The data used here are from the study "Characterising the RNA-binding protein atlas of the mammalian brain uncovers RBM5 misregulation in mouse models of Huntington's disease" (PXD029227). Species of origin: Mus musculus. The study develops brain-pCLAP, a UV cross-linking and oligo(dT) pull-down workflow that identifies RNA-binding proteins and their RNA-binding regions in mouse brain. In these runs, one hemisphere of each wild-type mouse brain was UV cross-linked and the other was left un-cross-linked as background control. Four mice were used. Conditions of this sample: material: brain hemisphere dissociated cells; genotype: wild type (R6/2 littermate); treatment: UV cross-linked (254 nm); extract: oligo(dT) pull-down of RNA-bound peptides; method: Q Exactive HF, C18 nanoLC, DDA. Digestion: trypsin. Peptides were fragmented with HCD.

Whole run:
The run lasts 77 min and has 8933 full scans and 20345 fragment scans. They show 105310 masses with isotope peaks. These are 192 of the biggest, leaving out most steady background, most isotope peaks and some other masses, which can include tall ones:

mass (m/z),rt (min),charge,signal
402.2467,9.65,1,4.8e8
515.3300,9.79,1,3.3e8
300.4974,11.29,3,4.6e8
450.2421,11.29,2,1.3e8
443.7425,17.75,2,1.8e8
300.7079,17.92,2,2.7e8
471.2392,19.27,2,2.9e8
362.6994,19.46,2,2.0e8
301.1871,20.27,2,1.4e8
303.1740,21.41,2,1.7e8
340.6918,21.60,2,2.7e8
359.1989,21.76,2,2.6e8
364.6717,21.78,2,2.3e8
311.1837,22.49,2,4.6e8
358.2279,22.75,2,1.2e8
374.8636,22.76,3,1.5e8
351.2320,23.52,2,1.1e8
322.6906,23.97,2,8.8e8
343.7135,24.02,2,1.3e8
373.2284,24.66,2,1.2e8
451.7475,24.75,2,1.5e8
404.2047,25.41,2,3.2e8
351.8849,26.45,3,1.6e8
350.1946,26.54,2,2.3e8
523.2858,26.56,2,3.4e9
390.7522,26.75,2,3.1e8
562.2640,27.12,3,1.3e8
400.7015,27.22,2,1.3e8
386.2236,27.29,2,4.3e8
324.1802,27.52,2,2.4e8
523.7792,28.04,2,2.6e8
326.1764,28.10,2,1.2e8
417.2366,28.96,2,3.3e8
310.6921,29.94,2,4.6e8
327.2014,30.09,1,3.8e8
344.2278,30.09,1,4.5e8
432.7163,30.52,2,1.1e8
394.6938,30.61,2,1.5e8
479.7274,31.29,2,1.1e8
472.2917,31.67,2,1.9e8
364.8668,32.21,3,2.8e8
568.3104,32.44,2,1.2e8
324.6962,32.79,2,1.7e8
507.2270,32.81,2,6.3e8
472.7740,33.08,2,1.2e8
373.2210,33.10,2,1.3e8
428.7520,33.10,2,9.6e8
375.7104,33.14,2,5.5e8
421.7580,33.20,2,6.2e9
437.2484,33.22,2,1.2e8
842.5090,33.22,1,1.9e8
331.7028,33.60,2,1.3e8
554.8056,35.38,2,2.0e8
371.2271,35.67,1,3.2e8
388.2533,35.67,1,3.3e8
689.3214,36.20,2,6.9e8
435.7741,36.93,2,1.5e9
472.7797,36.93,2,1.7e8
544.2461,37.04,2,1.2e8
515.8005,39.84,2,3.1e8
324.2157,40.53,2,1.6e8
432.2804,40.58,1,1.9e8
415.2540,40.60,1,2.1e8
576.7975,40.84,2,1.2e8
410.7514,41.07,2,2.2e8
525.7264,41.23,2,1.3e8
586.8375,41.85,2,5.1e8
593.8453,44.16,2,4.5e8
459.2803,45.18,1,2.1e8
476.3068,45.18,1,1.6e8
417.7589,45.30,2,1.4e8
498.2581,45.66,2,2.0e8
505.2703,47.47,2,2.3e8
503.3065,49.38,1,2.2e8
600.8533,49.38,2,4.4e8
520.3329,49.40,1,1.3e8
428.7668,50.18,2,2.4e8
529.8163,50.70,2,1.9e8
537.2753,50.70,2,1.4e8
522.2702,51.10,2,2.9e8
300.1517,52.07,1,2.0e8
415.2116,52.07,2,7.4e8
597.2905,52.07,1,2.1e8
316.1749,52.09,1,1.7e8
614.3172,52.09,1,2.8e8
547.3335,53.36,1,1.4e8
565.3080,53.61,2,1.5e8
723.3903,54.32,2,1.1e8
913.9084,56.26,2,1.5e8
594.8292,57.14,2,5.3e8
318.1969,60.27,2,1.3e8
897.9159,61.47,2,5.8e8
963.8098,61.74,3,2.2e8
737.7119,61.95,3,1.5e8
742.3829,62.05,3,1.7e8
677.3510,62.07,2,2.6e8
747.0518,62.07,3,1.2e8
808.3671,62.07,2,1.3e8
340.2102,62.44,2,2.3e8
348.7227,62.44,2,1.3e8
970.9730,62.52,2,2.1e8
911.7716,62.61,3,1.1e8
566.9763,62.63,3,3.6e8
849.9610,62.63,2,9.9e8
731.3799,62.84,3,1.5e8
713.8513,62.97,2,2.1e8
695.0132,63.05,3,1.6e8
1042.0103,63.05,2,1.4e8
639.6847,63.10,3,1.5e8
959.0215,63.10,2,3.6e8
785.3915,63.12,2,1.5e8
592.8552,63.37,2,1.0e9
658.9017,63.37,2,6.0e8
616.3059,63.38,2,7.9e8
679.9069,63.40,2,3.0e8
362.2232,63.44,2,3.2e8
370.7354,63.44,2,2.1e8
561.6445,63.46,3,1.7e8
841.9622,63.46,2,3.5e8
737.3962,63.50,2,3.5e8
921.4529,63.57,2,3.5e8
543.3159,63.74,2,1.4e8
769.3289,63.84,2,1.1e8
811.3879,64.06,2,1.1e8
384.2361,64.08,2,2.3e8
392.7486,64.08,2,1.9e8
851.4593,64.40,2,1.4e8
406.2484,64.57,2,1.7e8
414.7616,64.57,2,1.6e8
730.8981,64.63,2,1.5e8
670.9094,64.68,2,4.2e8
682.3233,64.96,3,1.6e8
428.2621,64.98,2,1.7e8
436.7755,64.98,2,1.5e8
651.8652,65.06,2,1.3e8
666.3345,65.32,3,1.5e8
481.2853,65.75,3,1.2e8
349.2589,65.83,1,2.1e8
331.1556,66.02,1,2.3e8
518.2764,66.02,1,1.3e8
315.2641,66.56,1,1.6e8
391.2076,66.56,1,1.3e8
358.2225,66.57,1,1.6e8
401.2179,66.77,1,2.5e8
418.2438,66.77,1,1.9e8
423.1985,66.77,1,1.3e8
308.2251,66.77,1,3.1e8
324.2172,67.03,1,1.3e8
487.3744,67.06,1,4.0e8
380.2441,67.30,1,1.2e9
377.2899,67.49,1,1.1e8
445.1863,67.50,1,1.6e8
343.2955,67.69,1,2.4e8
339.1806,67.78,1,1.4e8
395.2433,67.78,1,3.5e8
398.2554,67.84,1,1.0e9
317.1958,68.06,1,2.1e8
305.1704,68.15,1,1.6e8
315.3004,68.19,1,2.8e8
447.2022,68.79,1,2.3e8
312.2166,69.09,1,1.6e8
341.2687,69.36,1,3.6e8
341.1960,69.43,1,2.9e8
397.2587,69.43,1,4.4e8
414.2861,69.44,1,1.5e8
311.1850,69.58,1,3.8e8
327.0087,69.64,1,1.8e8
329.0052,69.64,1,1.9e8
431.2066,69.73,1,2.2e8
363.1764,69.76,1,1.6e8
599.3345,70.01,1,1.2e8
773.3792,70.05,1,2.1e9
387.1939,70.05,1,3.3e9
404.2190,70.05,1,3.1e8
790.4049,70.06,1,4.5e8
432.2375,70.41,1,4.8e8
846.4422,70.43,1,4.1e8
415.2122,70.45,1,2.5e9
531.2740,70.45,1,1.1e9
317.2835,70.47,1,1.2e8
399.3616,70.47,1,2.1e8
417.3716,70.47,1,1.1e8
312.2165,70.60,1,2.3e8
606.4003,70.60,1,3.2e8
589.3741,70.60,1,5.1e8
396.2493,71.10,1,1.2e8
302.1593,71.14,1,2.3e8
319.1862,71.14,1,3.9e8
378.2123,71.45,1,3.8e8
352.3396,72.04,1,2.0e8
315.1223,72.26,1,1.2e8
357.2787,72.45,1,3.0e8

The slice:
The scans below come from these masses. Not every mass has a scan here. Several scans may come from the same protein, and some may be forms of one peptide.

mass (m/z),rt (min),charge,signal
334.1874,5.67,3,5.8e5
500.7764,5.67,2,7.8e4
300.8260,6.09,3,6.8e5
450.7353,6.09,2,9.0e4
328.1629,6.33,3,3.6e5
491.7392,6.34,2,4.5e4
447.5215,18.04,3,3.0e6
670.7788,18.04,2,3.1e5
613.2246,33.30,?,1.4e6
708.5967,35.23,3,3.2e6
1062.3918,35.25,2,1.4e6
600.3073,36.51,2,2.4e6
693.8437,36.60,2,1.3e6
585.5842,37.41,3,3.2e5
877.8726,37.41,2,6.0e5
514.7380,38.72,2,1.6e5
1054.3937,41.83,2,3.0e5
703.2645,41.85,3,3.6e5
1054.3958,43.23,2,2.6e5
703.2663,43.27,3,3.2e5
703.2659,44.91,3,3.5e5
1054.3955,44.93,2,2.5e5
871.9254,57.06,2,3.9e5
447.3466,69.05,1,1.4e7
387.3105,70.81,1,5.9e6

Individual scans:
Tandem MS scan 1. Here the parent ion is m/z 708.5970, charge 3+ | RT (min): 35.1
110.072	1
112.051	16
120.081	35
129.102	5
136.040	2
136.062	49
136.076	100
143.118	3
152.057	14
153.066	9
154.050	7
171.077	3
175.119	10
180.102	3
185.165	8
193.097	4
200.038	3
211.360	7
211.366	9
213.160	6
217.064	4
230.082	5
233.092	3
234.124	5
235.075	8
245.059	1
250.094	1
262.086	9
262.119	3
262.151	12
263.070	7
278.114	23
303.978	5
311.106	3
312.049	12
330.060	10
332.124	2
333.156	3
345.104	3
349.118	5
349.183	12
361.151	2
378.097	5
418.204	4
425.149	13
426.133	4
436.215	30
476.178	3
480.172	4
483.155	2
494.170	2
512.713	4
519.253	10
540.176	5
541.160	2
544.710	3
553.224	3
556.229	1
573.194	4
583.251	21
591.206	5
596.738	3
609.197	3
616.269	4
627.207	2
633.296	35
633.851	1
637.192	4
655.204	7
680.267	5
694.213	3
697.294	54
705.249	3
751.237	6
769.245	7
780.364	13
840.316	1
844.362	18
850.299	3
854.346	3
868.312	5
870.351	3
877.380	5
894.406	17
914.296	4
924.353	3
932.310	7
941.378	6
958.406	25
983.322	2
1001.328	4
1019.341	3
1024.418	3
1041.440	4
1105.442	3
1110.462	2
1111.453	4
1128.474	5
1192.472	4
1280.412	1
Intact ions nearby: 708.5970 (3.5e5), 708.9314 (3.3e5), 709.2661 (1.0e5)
Interpreted peaks: 120.081 is F immonium, 136.076 is Y immonium, 175.119 is y1, 262.151 is y2, 278.114 is b3, 345.104 is int. DDGG, 349.183 is y3, 361.151 is b4-CH4SO, 378.097 is int. M(+15.99)DD, 418.204 is y4-H2O, 425.149 is b4, 426.133 is int. YM(+15.99)D, 436.215 is y4, 476.178 is b5-CH4SO, 483.155 is int. GYM(+15.99)D, 540.176 is b5, 541.160 is int. YM(+15.99)DD, 544.710 is y9-NH3^2, 553.224 is y9^2, 591.206 is b6-CH4SO, 596.738 is y10^2, 627.207 is a6, 637.192 is b6-H2O, 655.204 is b6, 694.213 is b7-H2O, 705.249 is b8-CH4SO, 751.237 is b8-H2O, 769.245 is b8, 868.312 is b9-CH4SO, 914.296 is b9-H2O, 932.310 is b9, 1001.328 is b10-H2O, 1019.341 is b10, 1105.442 is y9, 1192.472 is y10
Rank 1: GGYM(+15.99)DDGGYSM(+31.99)NFNMSSSR (70%); GGYM(+15.99)DDGGYSMNFNM(+31.99)SSSR (15%)

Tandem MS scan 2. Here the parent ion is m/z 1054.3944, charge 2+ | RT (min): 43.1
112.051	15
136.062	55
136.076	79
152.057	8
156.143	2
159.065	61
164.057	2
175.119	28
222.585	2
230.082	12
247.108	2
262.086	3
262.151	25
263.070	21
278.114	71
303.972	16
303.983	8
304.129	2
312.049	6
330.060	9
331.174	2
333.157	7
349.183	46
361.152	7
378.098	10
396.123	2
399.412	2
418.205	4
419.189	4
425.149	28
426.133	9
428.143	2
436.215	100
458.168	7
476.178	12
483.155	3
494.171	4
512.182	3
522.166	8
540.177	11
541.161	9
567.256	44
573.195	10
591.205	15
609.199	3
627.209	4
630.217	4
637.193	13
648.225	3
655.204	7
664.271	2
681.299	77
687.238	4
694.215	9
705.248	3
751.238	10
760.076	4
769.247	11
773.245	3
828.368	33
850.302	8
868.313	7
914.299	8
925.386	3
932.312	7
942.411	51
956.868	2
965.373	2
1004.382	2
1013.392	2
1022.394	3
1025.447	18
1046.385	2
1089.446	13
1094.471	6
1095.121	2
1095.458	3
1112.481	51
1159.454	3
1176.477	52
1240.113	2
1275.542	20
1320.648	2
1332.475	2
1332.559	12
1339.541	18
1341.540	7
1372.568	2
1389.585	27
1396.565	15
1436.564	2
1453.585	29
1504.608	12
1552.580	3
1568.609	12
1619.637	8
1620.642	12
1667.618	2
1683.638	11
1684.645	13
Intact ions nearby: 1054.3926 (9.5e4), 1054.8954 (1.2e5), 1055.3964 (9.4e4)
Interpreted peaks: 136.076 is Y immonium, 175.119 is y1, 262.086 is int. M(+15.99)N, 262.151 is y2, 263.070 is int. M(+15.99)D, 278.114 is b3, 331.174 is y3-H2O, 349.183 is y3, 361.152 is b4-CH4SO, 378.098 is int. M(+15.99)DD, 418.205 is y4-H2O, 419.189 is y4-NH3, 425.149 is b4, 426.133 is int. YM(+15.99)D, 436.215 is y4, 476.178 is b5-CH4SO, 483.155 is int. GYM(+15.99)D, 512.182 is a5, 522.166 is b5-H2O, 540.177 is b5, 541.161 is int. YM(+15.99)DD, 567.256 is y5, 591.205 is b6-CH4SO, 627.209 is a6, 637.193 is b6-H2O, 648.225 is b7-CH4SO, 655.204 is b6, 664.271 is y6-NH3, 681.299 is y6, 694.215 is b7-H2O, 705.248 is b8-CH4SO, 751.238 is b8-H2O, 769.247 is b8, 828.368 is y7, 868.313 is b9-CH4SO, 914.299 is b9-H2O, 925.386 is y8-NH3, 932.312 is b9, 942.411 is y8, 1022.394 is parent-CH4SO^2, 1025.447 is y9-CH4SO, 1089.446 is y9, 1112.481 is y10-CH4SO, 1159.454 is y10-NH3, 1176.477 is y10, 1275.542 is y11-CH4SO, 1332.559 is y12-CH4SO, 1339.541 is y11, 1389.585 is y13-CH4SO, 1396.565 is y12, 1436.564 is y13-NH3, 1453.585 is y13, 1504.608 is y14-CH4SO, 1568.609 is y14, 1619.637 is y15-CH4SO, 1620.642 is y15-CH4SO 13C, 1683.638 is y15, 1684.645 is y15 13C
Rank 1: GGYM(+15.99)DDGGYSM(+15.99)NFNMSSSR (99%)

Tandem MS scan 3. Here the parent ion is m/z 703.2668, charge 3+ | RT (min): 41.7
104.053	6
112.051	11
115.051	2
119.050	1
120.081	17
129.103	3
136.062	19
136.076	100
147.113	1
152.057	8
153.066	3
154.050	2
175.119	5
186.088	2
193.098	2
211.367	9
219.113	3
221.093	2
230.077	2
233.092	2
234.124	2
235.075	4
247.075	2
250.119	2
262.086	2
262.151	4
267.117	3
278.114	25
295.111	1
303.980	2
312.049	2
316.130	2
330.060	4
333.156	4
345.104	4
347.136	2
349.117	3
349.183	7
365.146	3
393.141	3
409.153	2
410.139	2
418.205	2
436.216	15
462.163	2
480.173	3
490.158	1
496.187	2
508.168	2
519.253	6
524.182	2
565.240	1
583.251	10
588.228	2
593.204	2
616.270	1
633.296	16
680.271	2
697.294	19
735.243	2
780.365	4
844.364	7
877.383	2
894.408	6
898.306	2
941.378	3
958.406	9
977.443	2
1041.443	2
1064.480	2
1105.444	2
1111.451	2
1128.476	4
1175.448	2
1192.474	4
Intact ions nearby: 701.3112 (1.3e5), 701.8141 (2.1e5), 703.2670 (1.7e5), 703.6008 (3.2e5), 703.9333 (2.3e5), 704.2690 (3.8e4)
The same neutral mass as scan 2, at another charge. A modification may sit on another residue here, which would move the fragments between the two sites. Shared peaks include scan 2's b3, y1, y2, y3 and y4.
Interpreted peaks: 104.053 is M immonium, 115.051 is b2, 120.081 is F immonium, 136.076 is Y immonium, 175.119 is y1, 193.098 is int. GY-CO, 221.093 is int. GY, 230.077 is int. DGG, 235.075 is int. SM(+15.99), 247.075 is int. MD, 250.119 is a3, 262.086 is int. M(+15.99)N, 262.151 is y2, 267.117 is int. YM-CO, 278.114 is b3, 295.111 is int. YM, 345.104 is int. DDGG, 349.117 is int. SM(+15.99)N, 349.183 is y3, 365.146 is int. GGYS, 393.141 is int. DGGY, 409.153 is b4, 410.139 is int. YMD, 418.205 is y4-H2O, 436.216 is y4, 496.187 is a5, 519.253 is y5-CH4SO, 524.182 is b5, 565.240 is y5-H2O, 583.251 is y5, 588.228 is y10-NH3^2, 633.296 is y6-CH4SO, 680.271 is y6-NH3, 697.294 is y6, 735.243 is b8-H2O, 780.365 is y7-CH4SO, 844.364 is y7, 894.408 is y8-CH4SO, 898.306 is b9-H2O, 941.378 is y8-NH3, 958.406 is y8, 1041.443 is y9-CH4SO, 1105.444 is y9, 1128.476 is y10-CH4SO, 1175.448 is y10-NH3, 1192.474 is y10
Rank 1: GGYMDDGGYSM(+15.99)NFNM(+15.99)SSSR (99%)

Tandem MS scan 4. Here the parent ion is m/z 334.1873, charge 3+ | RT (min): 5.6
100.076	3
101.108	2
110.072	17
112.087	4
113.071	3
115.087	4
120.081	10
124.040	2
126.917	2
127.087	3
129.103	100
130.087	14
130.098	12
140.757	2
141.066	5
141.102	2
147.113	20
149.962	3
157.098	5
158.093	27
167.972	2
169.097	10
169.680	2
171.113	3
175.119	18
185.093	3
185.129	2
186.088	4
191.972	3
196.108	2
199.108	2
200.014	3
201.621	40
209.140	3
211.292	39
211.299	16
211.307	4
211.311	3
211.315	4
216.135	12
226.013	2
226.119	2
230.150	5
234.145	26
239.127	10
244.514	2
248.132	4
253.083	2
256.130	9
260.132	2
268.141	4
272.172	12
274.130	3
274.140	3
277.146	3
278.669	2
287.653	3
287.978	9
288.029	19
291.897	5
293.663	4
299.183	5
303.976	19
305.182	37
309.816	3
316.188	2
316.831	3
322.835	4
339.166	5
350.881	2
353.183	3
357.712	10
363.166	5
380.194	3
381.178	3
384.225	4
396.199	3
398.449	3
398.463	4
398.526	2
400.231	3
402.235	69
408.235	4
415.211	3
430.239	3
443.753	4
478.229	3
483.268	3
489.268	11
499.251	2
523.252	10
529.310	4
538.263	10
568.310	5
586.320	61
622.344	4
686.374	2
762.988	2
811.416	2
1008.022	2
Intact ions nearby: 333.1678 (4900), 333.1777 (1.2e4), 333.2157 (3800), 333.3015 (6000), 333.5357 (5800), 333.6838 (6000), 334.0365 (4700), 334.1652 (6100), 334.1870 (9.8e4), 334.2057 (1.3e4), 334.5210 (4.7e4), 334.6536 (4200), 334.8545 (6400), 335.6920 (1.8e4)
Interpreted peaks: 101.108 is K immonium, 129.103 is y1-H2O, 130.087 is y1-NH3, 141.102 is int. PA-CO, 147.113 is y1, 157.098 is int. PS-CO, 158.093 is a2, 169.097 is int. PA, 185.093 is int. PS, 186.088 is b2, 201.621 is y4^2, 216.135 is y2-H2O, 230.150 is int. TK, 234.145 is y2, 248.132 is b5-NH3^2, 256.130 is int. SPA, 293.663 is y6^2, 305.182 is y3, 353.183 is int. PSPA, 357.712 is y7^2, 384.225 is y4-H2O, 402.235 is y4, 408.235 is y8^2, 443.753 is y9^2, 489.268 is y5, 568.310 is y6-H2O, 586.320 is y6
Rank 1: NATKPSPASK (99%)

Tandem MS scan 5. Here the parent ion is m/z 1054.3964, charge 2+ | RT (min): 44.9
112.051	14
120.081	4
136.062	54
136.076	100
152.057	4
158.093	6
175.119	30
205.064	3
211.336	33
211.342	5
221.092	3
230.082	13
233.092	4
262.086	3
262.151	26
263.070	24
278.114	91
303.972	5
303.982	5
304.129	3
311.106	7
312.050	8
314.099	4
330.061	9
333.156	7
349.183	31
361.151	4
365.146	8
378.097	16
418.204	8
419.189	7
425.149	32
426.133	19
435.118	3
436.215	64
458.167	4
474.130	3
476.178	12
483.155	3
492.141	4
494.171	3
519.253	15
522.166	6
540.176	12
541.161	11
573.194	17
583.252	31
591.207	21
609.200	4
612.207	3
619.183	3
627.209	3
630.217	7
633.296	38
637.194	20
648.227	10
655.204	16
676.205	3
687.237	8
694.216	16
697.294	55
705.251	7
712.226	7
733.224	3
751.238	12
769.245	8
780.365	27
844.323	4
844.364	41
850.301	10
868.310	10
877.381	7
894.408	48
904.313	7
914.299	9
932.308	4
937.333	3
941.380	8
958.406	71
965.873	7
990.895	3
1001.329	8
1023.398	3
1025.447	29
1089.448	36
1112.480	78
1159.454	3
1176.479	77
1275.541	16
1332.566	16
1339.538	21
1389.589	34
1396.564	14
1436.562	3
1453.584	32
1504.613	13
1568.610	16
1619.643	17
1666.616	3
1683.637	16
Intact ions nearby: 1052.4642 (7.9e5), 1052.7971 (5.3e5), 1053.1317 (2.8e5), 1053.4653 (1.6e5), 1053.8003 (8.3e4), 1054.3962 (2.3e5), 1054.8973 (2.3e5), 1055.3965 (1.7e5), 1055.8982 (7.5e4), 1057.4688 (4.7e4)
The same neutral mass as scan 3, in a different charge state, but 3 min later. A modification may sit on another residue here, which would move the fragments between the two sites. The peaks in common include that scan's y1, y2, y3, y4, y5, y6, y7 and y8.
Interpreted peaks: 120.081 is F immonium, 136.076 is Y immonium, 158.093 is y1-NH3, 175.119 is y1, 221.092 is int. GY, 262.086 is int. NM(+15.99), 262.151 is y2, 263.070 is int. M(+15.99)D, 278.114 is b3, 311.106 is int. YM(+15.99), 349.183 is y3, 361.151 is b4-CH4SO, 365.146 is int. GGYS, 378.097 is int. M(+15.99)DD, 418.204 is y4-H2O, 419.189 is y4-NH3, 425.149 is b4, 426.133 is int. YM(+15.99)D, 435.118 is int. M(+15.99)DDG, 436.215 is y4, 476.178 is b5-CH4SO, 483.155 is int. GYM(+15.99)D, 519.253 is y5-CH4SO, 522.166 is b5-H2O, 540.176 is b5, 541.161 is int. YM(+15.99)DD, 583.252 is y5, 591.207 is b6-CH4SO, 627.209 is a6, 633.296 is y6-CH4SO, 637.194 is b6-H2O, 648.227 is b7-CH4SO, 655.204 is b6, 694.216 is b7-H2O, 697.294 is y6, 705.251 is b8-CH4SO, 712.226 is b7, 751.238 is b8-H2O, 769.245 is b8, 780.365 is y7-CH4SO, 844.364 is y7, 868.310 is b9-CH4SO, 894.408 is y8-CH4SO, 904.313 is a9, 914.299 is b9-H2O, 932.308 is b9, 941.380 is y8-NH3, 958.406 is y8, 1001.329 is b10-H2O, 1025.447 is y9-CH4SO, 1089.448 is y9, 1112.480 is y10-CH4SO, 1159.454 is y10-NH3, 1176.479 is y10, 1275.541 is y11-CH4SO, 1332.566 is y12-CH4SO, 1339.538 is y11, 1389.589 is y13-CH4SO, 1396.564 is y12, 1436.562 is y13-NH3, 1453.584 is y13, 1504.613 is y14-CH4SO, 1568.610 is y14, 1619.643 is y15-CH4SO, 1666.616 is y15-NH3, 1683.637 is y15
Rank 1: GGYM(+15.99)DDGGYSMNFNM(+15.99)SSSR (99%)

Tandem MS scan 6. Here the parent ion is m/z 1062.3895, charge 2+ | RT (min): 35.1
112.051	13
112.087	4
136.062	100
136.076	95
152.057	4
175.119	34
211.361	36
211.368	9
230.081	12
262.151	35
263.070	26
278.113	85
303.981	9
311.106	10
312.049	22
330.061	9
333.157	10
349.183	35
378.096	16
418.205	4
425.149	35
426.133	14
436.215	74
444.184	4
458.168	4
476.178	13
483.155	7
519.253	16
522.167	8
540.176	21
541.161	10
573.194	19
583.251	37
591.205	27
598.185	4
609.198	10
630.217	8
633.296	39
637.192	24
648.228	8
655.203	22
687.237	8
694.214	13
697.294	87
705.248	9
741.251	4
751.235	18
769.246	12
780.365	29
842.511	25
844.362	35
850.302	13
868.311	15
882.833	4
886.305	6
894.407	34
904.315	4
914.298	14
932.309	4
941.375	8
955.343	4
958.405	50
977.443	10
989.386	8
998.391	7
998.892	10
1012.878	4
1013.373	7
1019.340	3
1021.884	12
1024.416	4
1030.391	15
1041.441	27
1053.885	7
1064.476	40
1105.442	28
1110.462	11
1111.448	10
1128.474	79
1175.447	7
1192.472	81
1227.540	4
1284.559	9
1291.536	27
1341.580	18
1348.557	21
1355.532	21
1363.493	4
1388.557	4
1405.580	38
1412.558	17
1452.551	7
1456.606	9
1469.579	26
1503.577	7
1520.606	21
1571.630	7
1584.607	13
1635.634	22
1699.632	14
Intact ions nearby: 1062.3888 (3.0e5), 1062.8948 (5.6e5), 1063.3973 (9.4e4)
Against scan 3, the neutral mass is about 15.99 Da heavier. Recurring here: scan 3's b3, y1, y2, y3, y4, y9 and y10. Moved by the same mass: that scan's b4 to 425.149, b5 to 540.176.
Interpreted peaks: 112.087 is R-NH3 immonium, 136.076 is Y immonium, 175.119 is y1, 262.151 is y2, 278.113 is b3, 349.183 is y3, 378.096 is int. M(+15.99)DD, 418.205 is y4-H2O, 425.149 is b4, 426.133 is int. YM(+15.99)D, 436.215 is y4, 476.178 is b5-CH4SO, 483.155 is int. GYM(+15.99)D, 522.167 is b5-H2O, 540.176 is b5, 541.161 is int. YM(+15.99)DD, 591.205 is b6-CH4SO, 637.192 is b6-H2O, 648.228 is b7-CH4SO, 655.203 is b6, 694.214 is b7-H2O, 705.248 is b8-CH4SO, 741.251 is a8, 751.235 is b8-H2O, 769.246 is b8, 868.311 is b9-CH4SO, 904.315 is a9, 914.298 is b9-H2O, 932.309 is b9, 955.343 is b10-CH4SO, 1019.340 is b10, 1030.391 is parent-CH4SO^2, 1053.885 is parent-NH3^2, 1105.442 is y9, 1175.447 is y10-NH3, 1192.472 is y10, 1355.532 is y11, 1412.558 is y12, 1452.551 is y13-NH3, 1469.579 is y13, 1584.607 is y14, 1699.632 is y15
Rank 1: GGYM(+15.99)DDGGYSM(+31.99)NFNMSSSR (65%); GGYM(+15.99)DDGGYSMNFNM(+31.99)SSSR (20%)

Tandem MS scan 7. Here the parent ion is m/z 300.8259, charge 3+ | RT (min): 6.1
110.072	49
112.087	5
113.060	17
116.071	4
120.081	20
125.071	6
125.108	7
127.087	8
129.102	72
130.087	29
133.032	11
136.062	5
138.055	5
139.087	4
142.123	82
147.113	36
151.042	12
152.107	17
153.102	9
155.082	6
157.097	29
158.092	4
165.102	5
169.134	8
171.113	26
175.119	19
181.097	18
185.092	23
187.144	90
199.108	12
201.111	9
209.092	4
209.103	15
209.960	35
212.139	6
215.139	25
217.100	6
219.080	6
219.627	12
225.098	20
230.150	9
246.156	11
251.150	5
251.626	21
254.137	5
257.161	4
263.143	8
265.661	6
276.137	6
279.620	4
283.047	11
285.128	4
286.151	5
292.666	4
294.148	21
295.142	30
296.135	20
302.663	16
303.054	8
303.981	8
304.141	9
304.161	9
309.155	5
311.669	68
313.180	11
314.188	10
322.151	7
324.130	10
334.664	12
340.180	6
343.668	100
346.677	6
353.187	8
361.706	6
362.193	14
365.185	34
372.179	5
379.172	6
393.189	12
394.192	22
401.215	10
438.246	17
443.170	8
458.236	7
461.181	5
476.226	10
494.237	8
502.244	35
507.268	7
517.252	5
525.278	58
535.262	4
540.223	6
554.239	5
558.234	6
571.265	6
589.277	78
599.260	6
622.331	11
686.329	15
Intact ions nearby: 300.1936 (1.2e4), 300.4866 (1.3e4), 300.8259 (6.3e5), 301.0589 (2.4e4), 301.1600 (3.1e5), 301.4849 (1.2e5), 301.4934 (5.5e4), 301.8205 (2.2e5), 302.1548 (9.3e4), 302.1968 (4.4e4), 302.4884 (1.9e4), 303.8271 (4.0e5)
Interpreted peaks: 110.072 is H immonium, 129.102 is y1-H2O, 130.087 is y1-NH3, 147.113 is y1, 187.144 is a2, 215.139 is b2, 219.627 is y4-CH4SO^2, 230.150 is y2-CH4SO, 251.626 is y4^2, 263.143 is y5-CH4SO^2, 276.137 is y2-H2O, 294.148 is y2, 295.142 is y5^2, 296.135 is int. SHA, 304.141 is int. PSH-H2O, 304.161 is b6^2, 311.669 is y6-CH4SO^2, 322.151 is int. PSH, 334.664 is y6-H2O^2, 343.668 is y6^2, 362.193 is y7-CH4SO^2, 365.185 is y3, 393.189 is int. PSHA, 394.192 is y7^2, 438.246 is y4-CH4SO, 443.170 is int. SHAM(+15.99), 502.244 is y4, 525.278 is y5-CH4SO, 540.223 is int. PSHAM(+15.99), 571.265 is y5-H2O, 589.277 is y5, 622.331 is y6-CH4SO, 686.329 is y6
Rank 1: ITPSHAM(+15.99)K (99%)

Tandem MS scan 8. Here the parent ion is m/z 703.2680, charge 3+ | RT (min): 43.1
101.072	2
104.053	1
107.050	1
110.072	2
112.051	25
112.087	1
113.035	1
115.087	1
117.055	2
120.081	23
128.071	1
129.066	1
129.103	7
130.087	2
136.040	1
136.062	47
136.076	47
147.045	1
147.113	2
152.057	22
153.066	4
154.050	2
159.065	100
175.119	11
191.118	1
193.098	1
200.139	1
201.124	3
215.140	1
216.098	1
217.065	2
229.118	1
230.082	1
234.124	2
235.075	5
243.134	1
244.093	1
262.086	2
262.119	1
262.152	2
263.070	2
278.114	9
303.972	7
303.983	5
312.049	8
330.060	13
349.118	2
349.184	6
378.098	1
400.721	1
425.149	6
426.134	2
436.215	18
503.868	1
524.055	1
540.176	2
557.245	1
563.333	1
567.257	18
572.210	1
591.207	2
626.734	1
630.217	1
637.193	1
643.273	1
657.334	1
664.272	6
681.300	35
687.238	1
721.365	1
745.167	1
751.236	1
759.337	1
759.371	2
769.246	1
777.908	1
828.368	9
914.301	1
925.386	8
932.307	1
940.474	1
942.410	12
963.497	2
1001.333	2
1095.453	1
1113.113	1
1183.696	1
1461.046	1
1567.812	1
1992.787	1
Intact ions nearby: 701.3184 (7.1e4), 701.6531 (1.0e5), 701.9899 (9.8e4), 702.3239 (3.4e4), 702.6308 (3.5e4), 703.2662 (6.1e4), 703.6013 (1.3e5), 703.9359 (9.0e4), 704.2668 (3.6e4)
The same precursor as scan 3. A modification may sit on another residue here, which would move the fragments between the two sites. Shared peaks include that scan's b3, y1, y2, y3 and y4.
Interpreted peaks: 104.053 is M immonium, 112.087 is R-NH3 immonium, 120.081 is F immonium, 136.076 is Y immonium, 175.119 is y1, 217.065 is int. SM(+15.99)-H2O, 234.124 is int. NF-CO, 235.075 is int. SM(+15.99), 262.086 is int. M(+15.99)N, 262.119 is int. NF, 262.152 is y2, 263.070 is int. M(+15.99)D, 278.114 is b3, 349.118 is int. SM(+15.99)N, 349.184 is y3, 378.098 is int. M(+15.99)DD, 425.149 is b4, 426.134 is int. YM(+15.99)D, 436.215 is y4, 540.176 is b5, 567.257 is y5, 591.207 is b6-CH4SO, 637.193 is b6-H2O, 664.272 is y6-NH3, 681.300 is y6, 751.236 is b8-H2O, 769.246 is b8, 828.368 is y7, 914.301 is b9-H2O, 925.386 is y8-NH3, 932.307 is b9, 942.410 is y8, 1001.333 is b10-H2O
Rank 1: GGYM(+15.99)DDGGYSM(+15.99)NFNMSSSR (99%)

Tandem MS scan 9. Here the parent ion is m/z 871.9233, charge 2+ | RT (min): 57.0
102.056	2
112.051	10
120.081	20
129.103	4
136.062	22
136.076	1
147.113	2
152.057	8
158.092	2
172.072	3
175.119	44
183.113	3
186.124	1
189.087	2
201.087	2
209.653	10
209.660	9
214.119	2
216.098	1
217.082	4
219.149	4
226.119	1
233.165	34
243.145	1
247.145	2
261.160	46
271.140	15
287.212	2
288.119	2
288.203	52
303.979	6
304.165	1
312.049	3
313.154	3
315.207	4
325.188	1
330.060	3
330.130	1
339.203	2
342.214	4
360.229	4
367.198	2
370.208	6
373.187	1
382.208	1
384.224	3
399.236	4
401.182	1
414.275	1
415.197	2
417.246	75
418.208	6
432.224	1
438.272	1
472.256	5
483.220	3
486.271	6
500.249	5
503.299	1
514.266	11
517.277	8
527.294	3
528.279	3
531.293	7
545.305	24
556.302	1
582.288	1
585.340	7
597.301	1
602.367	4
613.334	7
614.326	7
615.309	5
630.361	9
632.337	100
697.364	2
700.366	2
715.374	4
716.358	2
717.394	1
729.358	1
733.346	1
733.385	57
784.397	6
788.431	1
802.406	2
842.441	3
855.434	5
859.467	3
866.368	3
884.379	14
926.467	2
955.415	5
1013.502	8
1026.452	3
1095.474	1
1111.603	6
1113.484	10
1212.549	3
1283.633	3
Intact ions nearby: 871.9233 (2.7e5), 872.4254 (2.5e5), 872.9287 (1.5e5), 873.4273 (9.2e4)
Interpreted peaks: 102.056 is E immonium, 120.081 is F immonium, 158.092 is y1-NH3, 172.072 is int. GN, 175.119 is y1, 186.124 is int. NV-CO, 189.087 is int. TS, 214.119 is int. NV, 216.098 is int. SQ, 219.149 is int. FV-CO, 233.165 is a2, 247.145 is int. FV, 261.160 is b2, 271.140 is int. VGN, 288.203 is y2, 304.165 is int. FVG, 342.214 is b3-H2O, 360.229 is b3, 370.208 is int. VGNV, 399.236 is b4-H2O, 417.246 is b4, 418.208 is int. FVGN, 503.299 is a5, 514.266 is b5-NH3, 527.294 is y4-H2O, 528.279 is y4-NH3, 531.293 is b5, 545.305 is y4, 602.367 is a6, 613.334 is b6-NH3, 614.326 is y5-H2O, 615.309 is y5-NH3, 630.361 is b6, 632.337 is y5, 700.366 is b7-NH3, 715.374 is y6-H2O, 716.358 is y6-NH3, 717.394 is b7, 733.385 is y6, 788.431 is b8, 842.441 is b9-NH3, 859.467 is b9, 866.368 is y7-H2O, 884.379 is y7, 955.415 is y8, 1026.452 is y9, 1095.474 is y10-H2O, 1113.484 is y10, 1212.549 is y11
Rank 1: IFVGNVSAAC(+47.98)TSQELR (90%)

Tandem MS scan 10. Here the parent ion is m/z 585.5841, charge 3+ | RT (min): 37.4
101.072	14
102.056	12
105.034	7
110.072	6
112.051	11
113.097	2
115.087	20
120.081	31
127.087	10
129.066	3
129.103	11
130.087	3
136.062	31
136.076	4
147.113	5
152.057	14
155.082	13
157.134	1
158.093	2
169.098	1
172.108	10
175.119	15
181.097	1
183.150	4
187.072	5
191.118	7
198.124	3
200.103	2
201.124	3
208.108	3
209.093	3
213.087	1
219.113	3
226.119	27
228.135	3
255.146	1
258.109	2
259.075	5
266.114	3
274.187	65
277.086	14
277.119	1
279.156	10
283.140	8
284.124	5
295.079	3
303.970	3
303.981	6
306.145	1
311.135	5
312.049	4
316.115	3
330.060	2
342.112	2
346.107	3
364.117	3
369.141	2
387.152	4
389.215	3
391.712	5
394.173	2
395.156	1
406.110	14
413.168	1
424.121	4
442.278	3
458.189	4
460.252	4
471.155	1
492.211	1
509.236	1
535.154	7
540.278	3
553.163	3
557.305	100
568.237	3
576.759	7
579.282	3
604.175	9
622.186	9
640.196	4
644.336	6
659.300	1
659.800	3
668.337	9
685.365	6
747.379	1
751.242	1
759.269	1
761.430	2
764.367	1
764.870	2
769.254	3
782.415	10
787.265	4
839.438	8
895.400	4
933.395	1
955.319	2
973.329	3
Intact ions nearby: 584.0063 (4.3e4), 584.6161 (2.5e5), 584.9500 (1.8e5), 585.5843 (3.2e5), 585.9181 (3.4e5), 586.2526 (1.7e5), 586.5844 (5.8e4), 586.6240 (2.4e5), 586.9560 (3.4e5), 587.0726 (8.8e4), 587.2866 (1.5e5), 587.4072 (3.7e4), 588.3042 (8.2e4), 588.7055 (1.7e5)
Interpreted peaks: 101.072 is Q immonium, 102.056 is a1, 120.081 is F immonium, 127.087 is int. GP-CO, 155.082 is int. GP, 158.093 is y1-NH3, 169.098 is int. PA, 175.119 is y1, 187.072 is int. EG, 198.124 is int. PQ-CO, 213.087 is b2-CH4SO, 226.119 is int. PQ, 259.075 is b2-H2O, 266.114 is int. EGP-H2O, 274.187 is y2, 277.086 is b2, 277.119 is int. FE, 279.156 is y5^2, 283.140 is int. GPQ, 284.124 is int. EGP, 295.079 is int. M(+15.99)M(+15.99), 346.107 is int. M(+15.99)ES-H2O, 364.117 is int. M(+15.99)ES, 389.215 is y3, 391.712 is y7^2, 406.110 is b3-H2O, 424.121 is b3, 460.252 is y4, 509.236 is int. PQPAD, 535.154 is b4-H2O, 540.278 is y5-NH3, 553.163 is b4, 557.305 is y5, 622.186 is b5-H2O, 640.196 is b5, 668.337 is y6-NH3, 685.365 is y6, 759.269 is a6, 769.254 is b6-H2O, 782.415 is y7, 787.265 is b6, 839.438 is y8, 955.319 is b8-H2O, 973.329 is b8
Rank 1: EM(+15.99)M(+15.99)ESFEGPQPADVR (99%)

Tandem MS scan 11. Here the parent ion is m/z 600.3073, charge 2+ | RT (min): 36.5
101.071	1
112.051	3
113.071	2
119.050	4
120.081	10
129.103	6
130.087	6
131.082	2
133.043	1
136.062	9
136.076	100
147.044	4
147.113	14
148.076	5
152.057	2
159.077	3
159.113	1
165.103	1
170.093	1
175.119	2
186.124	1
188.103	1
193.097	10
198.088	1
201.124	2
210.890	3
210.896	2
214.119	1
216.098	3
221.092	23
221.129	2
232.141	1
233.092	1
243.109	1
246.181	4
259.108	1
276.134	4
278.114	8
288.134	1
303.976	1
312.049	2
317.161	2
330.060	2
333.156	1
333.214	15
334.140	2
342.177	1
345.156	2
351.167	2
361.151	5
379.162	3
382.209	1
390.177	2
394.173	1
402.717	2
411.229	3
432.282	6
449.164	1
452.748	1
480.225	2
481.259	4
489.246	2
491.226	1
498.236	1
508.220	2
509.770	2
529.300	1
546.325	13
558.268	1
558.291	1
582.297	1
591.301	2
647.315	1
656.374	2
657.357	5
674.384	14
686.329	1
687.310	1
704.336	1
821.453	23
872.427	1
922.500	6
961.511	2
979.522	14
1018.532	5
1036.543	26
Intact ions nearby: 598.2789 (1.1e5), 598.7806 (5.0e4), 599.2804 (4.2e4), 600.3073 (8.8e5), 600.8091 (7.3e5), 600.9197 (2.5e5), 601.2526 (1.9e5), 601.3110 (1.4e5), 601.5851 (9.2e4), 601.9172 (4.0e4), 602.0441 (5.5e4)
Interpreted peaks: 101.071 is Q immonium, 120.081 is F immonium, 129.103 is y1-H2O, 130.087 is y1-NH3, 131.082 is int. GT-CO, 136.076 is Y immonium, 147.113 is y1, 159.077 is int. GT, 186.124 is int. NV-CO, 193.097 is a2, 198.088 is int. GGT-H2O, 214.119 is int. NV, 216.098 is int. GGT, 221.092 is b2, 243.109 is int. QN, 246.181 is y2, 276.134 is int. FQ, 278.114 is b3, 333.214 is y3, 342.177 is int. QNV, 351.167 is a4, 361.151 is b4-H2O, 379.162 is b4, 390.177 is int. FQN, 402.717 is y7-NH3^2, 411.229 is y7^2, 432.282 is y4, 452.748 is y8-H2O^2, 481.259 is y9-H2O^2, 489.246 is int. FQNV, 491.226 is int. TFQN, 508.220 is b5-H2O, 509.770 is y10-H2O^2, 529.300 is y5-NH3, 546.325 is y5, 591.301 is parent-H2O^2, 656.374 is y6-H2O, 657.357 is y6-NH3, 674.384 is y6, 821.453 is y7, 922.500 is y8, 961.511 is y9-H2O, 979.522 is y9, 1018.532 is y10-H2O, 1036.543 is y10
Rank 1: YGGTFQNVSVK (99%)

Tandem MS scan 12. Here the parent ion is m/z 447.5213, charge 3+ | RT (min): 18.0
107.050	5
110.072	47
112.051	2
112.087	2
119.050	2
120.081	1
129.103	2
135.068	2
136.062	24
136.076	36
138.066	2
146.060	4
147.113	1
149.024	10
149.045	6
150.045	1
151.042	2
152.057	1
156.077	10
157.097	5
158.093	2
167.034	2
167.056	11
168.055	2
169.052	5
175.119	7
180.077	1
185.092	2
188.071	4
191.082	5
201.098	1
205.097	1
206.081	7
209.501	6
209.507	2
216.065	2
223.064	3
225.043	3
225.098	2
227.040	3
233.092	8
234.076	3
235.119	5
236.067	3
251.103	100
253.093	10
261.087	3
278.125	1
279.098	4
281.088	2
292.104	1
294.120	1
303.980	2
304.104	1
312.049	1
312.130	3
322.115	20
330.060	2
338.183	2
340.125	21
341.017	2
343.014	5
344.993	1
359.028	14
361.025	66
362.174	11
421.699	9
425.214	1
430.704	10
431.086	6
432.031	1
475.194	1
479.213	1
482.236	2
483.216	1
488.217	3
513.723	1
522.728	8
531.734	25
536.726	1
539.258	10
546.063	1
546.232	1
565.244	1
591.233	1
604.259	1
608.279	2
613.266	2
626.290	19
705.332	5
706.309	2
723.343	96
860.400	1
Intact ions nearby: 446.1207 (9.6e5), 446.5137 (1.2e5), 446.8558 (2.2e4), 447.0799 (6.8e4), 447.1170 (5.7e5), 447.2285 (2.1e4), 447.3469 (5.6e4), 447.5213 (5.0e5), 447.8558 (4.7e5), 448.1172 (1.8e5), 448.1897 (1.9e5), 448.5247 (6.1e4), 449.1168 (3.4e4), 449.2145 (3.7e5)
Interpreted peaks: 110.072 is H immonium, 112.087 is R-NH3 immonium, 136.076 is Y immonium, 157.097 is int. PS-CO, 158.093 is y1-NH3, 175.119 is y1, 185.092 is int. PS, 225.098 is int. DH-CO, 235.119 is int. HP, 251.103 is a2, 253.093 is int. DH, 261.087 is b2-H2O, 279.098 is b2, 322.115 is int. SDH-H2O, 338.183 is y2, 340.125 is int. SDH, 362.174 is y7^2, 421.699 is y8-H2O^2, 425.214 is y3, 430.704 is y8^2, 479.213 is y9-H2O^2, 482.236 is y4, 488.217 is y9^2, 522.728 is y10-H2O^2, 531.734 is y10^2, 539.258 is y5, 604.259 is y11-H2O^2, 608.279 is y6-H2O, 613.266 is y11^2, 626.290 is y6, 705.332 is y7-H2O, 706.309 is y7-NH3, 723.343 is y7, 860.400 is y8
Rank 1: DYSDHPSGGSYR (99%)

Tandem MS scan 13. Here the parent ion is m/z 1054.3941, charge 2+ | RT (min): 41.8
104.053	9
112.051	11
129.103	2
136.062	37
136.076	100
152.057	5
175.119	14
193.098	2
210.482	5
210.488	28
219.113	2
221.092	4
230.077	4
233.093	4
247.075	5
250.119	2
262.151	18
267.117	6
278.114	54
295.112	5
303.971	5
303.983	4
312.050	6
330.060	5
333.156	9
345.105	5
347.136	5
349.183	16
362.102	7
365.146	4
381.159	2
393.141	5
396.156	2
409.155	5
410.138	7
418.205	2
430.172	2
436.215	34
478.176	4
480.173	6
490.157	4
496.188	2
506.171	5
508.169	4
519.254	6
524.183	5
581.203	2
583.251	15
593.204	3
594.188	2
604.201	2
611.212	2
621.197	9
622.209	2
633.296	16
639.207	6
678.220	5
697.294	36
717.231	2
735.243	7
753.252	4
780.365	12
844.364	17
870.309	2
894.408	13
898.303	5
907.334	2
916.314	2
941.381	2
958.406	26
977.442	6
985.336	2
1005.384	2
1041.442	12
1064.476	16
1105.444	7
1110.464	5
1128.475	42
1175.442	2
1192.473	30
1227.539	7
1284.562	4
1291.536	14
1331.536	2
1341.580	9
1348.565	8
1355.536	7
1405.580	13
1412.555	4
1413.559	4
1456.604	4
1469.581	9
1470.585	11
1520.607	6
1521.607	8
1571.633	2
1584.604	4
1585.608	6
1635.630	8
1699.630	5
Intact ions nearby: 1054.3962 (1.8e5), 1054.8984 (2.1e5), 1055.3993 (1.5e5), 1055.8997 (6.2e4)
The same precursor as scan 2. A modification may sit on another residue here, which would move the fragments between the two sites. The peaks in common include that scan's b3, y1, y2, y3 and y4.
Interpreted peaks: 104.053 is M immonium, 136.076 is Y immonium, 175.119 is y1, 193.098 is int. GY-CO, 221.092 is int. GY, 230.077 is int. DGG, 247.075 is int. MD, 250.119 is a3, 262.151 is y2, 267.117 is int. YM-CO, 278.114 is b3, 295.112 is int. YM, 345.105 is int. DDGG, 349.183 is y3, 362.102 is int. MDD, 365.146 is int. GGYS, 381.159 is a4, 393.141 is int. DGGY, 409.155 is b4, 410.138 is int. YMD, 418.205 is y4-H2O, 436.215 is y4, 496.188 is a5, 506.171 is b5-H2O, 519.254 is y5-CH4SO, 524.183 is b5, 583.251 is y5, 611.212 is a6, 621.197 is b6-H2O, 633.296 is y6-CH4SO, 639.207 is b6, 678.220 is b7-H2O, 697.294 is y6, 735.243 is b8-H2O, 753.252 is b8, 780.365 is y7-CH4SO, 844.364 is y7, 894.408 is y8-CH4SO, 898.303 is b9-H2O, 907.334 is y16-NH3^2, 916.314 is b9, 941.381 is y8-NH3, 958.406 is y8, 985.336 is b10-H2O, 1041.442 is y9-CH4SO, 1105.444 is y9, 1128.475 is y10-CH4SO, 1175.442 is y10-NH3, 1192.473 is y10, 1291.536 is y11-CH4SO, 1348.565 is y12-CH4SO, 1355.536 is y11, 1405.580 is y13-CH4SO, 1412.555 is y12, 1413.559 is y12 13C, 1469.581 is y13, 1470.585 is y13 13C, 1520.607 is y14-CH4SO, 1521.607 is y14-CH4SO 13C, 1584.604 is y14, 1585.608 is y14 13C, 1635.630 is y15-CH4SO, 1699.630 is y15
Rank 1: GGYMDDGGYSM(+15.99)NFNM(+15.99)SSSR (99%)

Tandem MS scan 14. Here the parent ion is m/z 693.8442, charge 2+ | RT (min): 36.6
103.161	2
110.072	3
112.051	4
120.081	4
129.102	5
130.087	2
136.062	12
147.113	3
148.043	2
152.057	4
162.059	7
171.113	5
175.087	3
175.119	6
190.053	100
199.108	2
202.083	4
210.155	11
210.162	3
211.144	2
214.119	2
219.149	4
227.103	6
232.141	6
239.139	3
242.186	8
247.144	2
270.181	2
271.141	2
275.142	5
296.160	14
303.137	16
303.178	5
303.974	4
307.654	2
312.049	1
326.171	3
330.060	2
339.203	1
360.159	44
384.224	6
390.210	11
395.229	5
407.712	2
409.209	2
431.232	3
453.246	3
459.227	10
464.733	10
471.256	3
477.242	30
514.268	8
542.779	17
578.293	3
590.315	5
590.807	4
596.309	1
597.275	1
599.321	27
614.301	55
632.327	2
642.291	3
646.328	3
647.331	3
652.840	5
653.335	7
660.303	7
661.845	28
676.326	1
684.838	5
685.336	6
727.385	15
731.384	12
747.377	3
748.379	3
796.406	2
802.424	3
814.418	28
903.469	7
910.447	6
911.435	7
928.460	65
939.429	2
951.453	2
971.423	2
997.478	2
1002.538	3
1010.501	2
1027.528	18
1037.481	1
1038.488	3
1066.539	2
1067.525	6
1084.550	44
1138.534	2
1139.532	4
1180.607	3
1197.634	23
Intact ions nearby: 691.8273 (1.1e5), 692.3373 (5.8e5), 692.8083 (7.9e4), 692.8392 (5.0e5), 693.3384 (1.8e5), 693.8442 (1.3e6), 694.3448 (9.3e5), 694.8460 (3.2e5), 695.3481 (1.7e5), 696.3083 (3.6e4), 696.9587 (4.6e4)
Interpreted peaks: 110.072 is H immonium, 162.059 is a1, 171.113 is int. IG, 175.119 is y1, 190.053 is b1, 202.083 is int. NS, 214.119 is int. VN, 232.141 is y2, 239.139 is b2-CH4SO, 270.181 is int. IGV, 271.141 is int. GVN, 275.142 is a2, 296.160 is b3-CH4SO, 303.137 is b2, 303.178 is y3, 307.654 is y6^2, 360.159 is b3, 384.224 is int. IGVN, 390.210 is y4, 395.229 is b4-CH4SO, 407.712 is y8^2, 431.232 is a4, 459.227 is b4, 464.733 is y9^2, 477.242 is y5, 514.268 is y10^2, 542.779 is y11^2, 590.315 is y12-H2O^2, 590.807 is y12-NH3^2, 597.275 is y6-NH3, 599.321 is y12^2, 614.301 is y6, 642.291 is b6-H2O, 660.303 is b6, 661.845 is parent-CH4SO^2, 684.838 is parent-H2O^2, 685.336 is parent-NH3^2, 727.385 is y7, 796.406 is y8-H2O, 814.418 is y8, 910.447 is b8, 911.435 is y9-NH3, 928.460 is y9, 997.478 is b9, 1010.501 is y10-NH3, 1027.528 is y10, 1066.539 is y11-H2O, 1067.525 is y11-NH3, 1084.550 is y11, 1180.607 is y12-NH3, 1197.634 is y12
Rank 1: (+42.01)-M(+15.99)IGVNSIHSSAGR (99%)

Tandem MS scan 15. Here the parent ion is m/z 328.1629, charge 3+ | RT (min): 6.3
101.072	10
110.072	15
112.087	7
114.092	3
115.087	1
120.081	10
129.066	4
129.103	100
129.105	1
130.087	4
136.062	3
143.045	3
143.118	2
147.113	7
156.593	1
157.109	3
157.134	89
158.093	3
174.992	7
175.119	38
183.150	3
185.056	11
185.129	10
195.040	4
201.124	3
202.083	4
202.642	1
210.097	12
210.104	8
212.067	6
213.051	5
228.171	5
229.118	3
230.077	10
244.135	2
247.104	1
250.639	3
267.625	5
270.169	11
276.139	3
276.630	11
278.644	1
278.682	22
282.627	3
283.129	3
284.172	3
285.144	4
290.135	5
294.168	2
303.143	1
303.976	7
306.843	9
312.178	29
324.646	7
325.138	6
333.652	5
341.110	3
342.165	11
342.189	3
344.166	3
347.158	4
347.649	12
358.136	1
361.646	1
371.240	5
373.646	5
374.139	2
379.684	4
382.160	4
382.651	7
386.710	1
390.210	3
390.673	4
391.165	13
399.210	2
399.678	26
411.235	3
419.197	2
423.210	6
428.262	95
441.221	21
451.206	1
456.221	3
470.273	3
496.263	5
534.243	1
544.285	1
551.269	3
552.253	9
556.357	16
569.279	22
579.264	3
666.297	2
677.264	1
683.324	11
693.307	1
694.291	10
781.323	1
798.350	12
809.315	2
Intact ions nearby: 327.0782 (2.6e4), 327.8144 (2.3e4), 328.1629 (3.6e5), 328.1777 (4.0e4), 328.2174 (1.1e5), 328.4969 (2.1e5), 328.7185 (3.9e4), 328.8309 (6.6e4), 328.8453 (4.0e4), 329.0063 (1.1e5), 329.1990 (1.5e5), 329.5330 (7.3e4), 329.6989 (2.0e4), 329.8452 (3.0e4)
Interpreted peaks: 101.072 is Q immonium, 110.072 is H immonium, 112.087 is R-NH3 immonium, 156.593 is y2^2, 157.109 is y1-H2O, 157.134 is a2, 158.093 is y1-NH3, 175.119 is y1, 185.129 is b2, 276.139 is y4-H2O^2, 276.630 is y4-NH3^2, 285.144 is y4^2, 294.168 is y2-H2O, 312.178 is y2, 333.652 is y5-NH3^2, 342.165 is y5^2, 358.136 is int. DNQ, 390.673 is y6-H2O^2, 391.165 is y6-NH3^2, 399.678 is y6^2, 423.210 is y3-H2O, 441.221 is y3, 456.221 is y7^2, 551.269 is y4-H2O, 552.253 is y4-NH3, 569.279 is y4, 666.297 is y5-NH3, 683.324 is y5, 781.323 is y6-NH3, 798.350 is y6
Rank 1: AIDNQEHR (99%)

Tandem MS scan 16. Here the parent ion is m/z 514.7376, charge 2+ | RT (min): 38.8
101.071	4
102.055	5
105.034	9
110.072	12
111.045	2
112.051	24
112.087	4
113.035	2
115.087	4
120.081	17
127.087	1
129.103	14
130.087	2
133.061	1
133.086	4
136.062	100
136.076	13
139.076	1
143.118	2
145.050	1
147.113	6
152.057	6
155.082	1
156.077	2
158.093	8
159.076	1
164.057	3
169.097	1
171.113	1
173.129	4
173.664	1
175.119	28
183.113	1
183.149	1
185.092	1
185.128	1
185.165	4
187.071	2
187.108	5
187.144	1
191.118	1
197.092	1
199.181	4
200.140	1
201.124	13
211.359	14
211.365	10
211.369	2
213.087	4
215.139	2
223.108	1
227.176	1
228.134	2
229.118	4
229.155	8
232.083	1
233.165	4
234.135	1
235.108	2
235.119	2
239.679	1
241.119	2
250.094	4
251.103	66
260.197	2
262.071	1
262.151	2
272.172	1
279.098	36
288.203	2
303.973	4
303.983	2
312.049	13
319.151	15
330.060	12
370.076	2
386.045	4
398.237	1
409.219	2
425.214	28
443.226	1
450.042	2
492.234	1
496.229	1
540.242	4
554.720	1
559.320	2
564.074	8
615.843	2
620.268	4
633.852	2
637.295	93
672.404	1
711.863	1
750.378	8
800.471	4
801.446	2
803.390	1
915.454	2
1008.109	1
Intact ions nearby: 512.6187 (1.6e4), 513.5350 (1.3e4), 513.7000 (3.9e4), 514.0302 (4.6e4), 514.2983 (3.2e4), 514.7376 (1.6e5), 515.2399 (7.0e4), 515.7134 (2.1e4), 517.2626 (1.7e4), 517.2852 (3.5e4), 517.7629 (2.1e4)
Interpreted peaks: 112.087 is R-NH3 immonium, 136.076 is Y immonium, 158.093 is y1-NH3, 175.119 is y1, 185.092 is int. PD-CO, 213.087 is int. PD, 251.103 is a2, 279.098 is b2, 319.151 is y5^2, 425.214 is y3, 540.242 is y4, 620.268 is y5-NH3, 637.295 is y5, 750.378 is y6
Rank 1: DYIPDSYR (95%)

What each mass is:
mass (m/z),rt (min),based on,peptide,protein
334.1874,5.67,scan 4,NATKPSPASK,Sfxn5
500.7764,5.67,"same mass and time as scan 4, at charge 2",NATKPSPASK,Sfxn5
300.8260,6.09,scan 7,ITPSHAM(+15.99)K,Snrpb2
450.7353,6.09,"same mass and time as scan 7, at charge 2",ITPSHAM(+15.99)K,Snrpb2
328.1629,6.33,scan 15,AIDNQEHR,Lsm14a
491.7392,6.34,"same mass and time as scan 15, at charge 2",AIDNQEHR,Lsm14a
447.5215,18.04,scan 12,DYSDHPSGGSYR,Rbmxl1 (or a close relative)
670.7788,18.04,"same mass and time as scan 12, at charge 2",DYSDHPSGGSYR,Rbmxl1 (or a close relative)
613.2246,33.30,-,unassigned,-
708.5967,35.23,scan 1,GGYM(+15.99)DDGGYSM(+31.99)NFNMSSSR (site uncertain),Rbmxl1
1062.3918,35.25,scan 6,GGYM(+15.99)DDGGYSM(+31.99)NFNMSSSR (site uncertain),Rbmxl1
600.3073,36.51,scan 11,YGGTFQNVSVK,Ap2a2
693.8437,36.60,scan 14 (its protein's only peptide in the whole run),(+42.01)-M(+15.99)IGVNSIHSSAGR,Psd (rests on one peptide)
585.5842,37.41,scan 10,EM(+15.99)M(+15.99)ESFEGPQPADVR,Rbm5
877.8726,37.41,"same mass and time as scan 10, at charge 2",EM(+15.99)M(+15.99)ESFEGPQPADVR,Rbm5
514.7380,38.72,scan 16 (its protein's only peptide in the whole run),DYIPDSYR,Prrc2b (rests on one peptide)
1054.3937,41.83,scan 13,GGYMDDGGYSM(+15.99)NFNM(+15.99)SSSR,Rbmxl1
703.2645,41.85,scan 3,GGYMDDGGYSM(+15.99)NFNM(+15.99)SSSR,Rbmxl1
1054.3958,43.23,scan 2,GGYM(+15.99)DDGGYSM(+15.99)NFNMSSSR,Rbmxl1
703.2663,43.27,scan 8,GGYM(+15.99)DDGGYSM(+15.99)NFNMSSSR,Rbmxl1
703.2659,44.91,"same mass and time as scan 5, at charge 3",GGYM(+15.99)DDGGYSMNFNM(+15.99)SSSR,Rbmxl1
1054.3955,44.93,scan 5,GGYM(+15.99)DDGGYSMNFNM(+15.99)SSSR,Rbmxl1
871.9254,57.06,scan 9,IFVGNVSAAC(+47.98)TSQELR,Rbm14
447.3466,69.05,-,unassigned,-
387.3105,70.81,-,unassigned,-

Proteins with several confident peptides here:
- Scans 1, 2, 3, 5, 6, 8, 12 and 13: 2 peptides of RNA binding motif protein, X-linked-like-1 (Rbmxl1, Q91VM5). These scans cover residues 123-141 and 268-279 of its 388 residues. 1 of the peptides could also come from a close relative.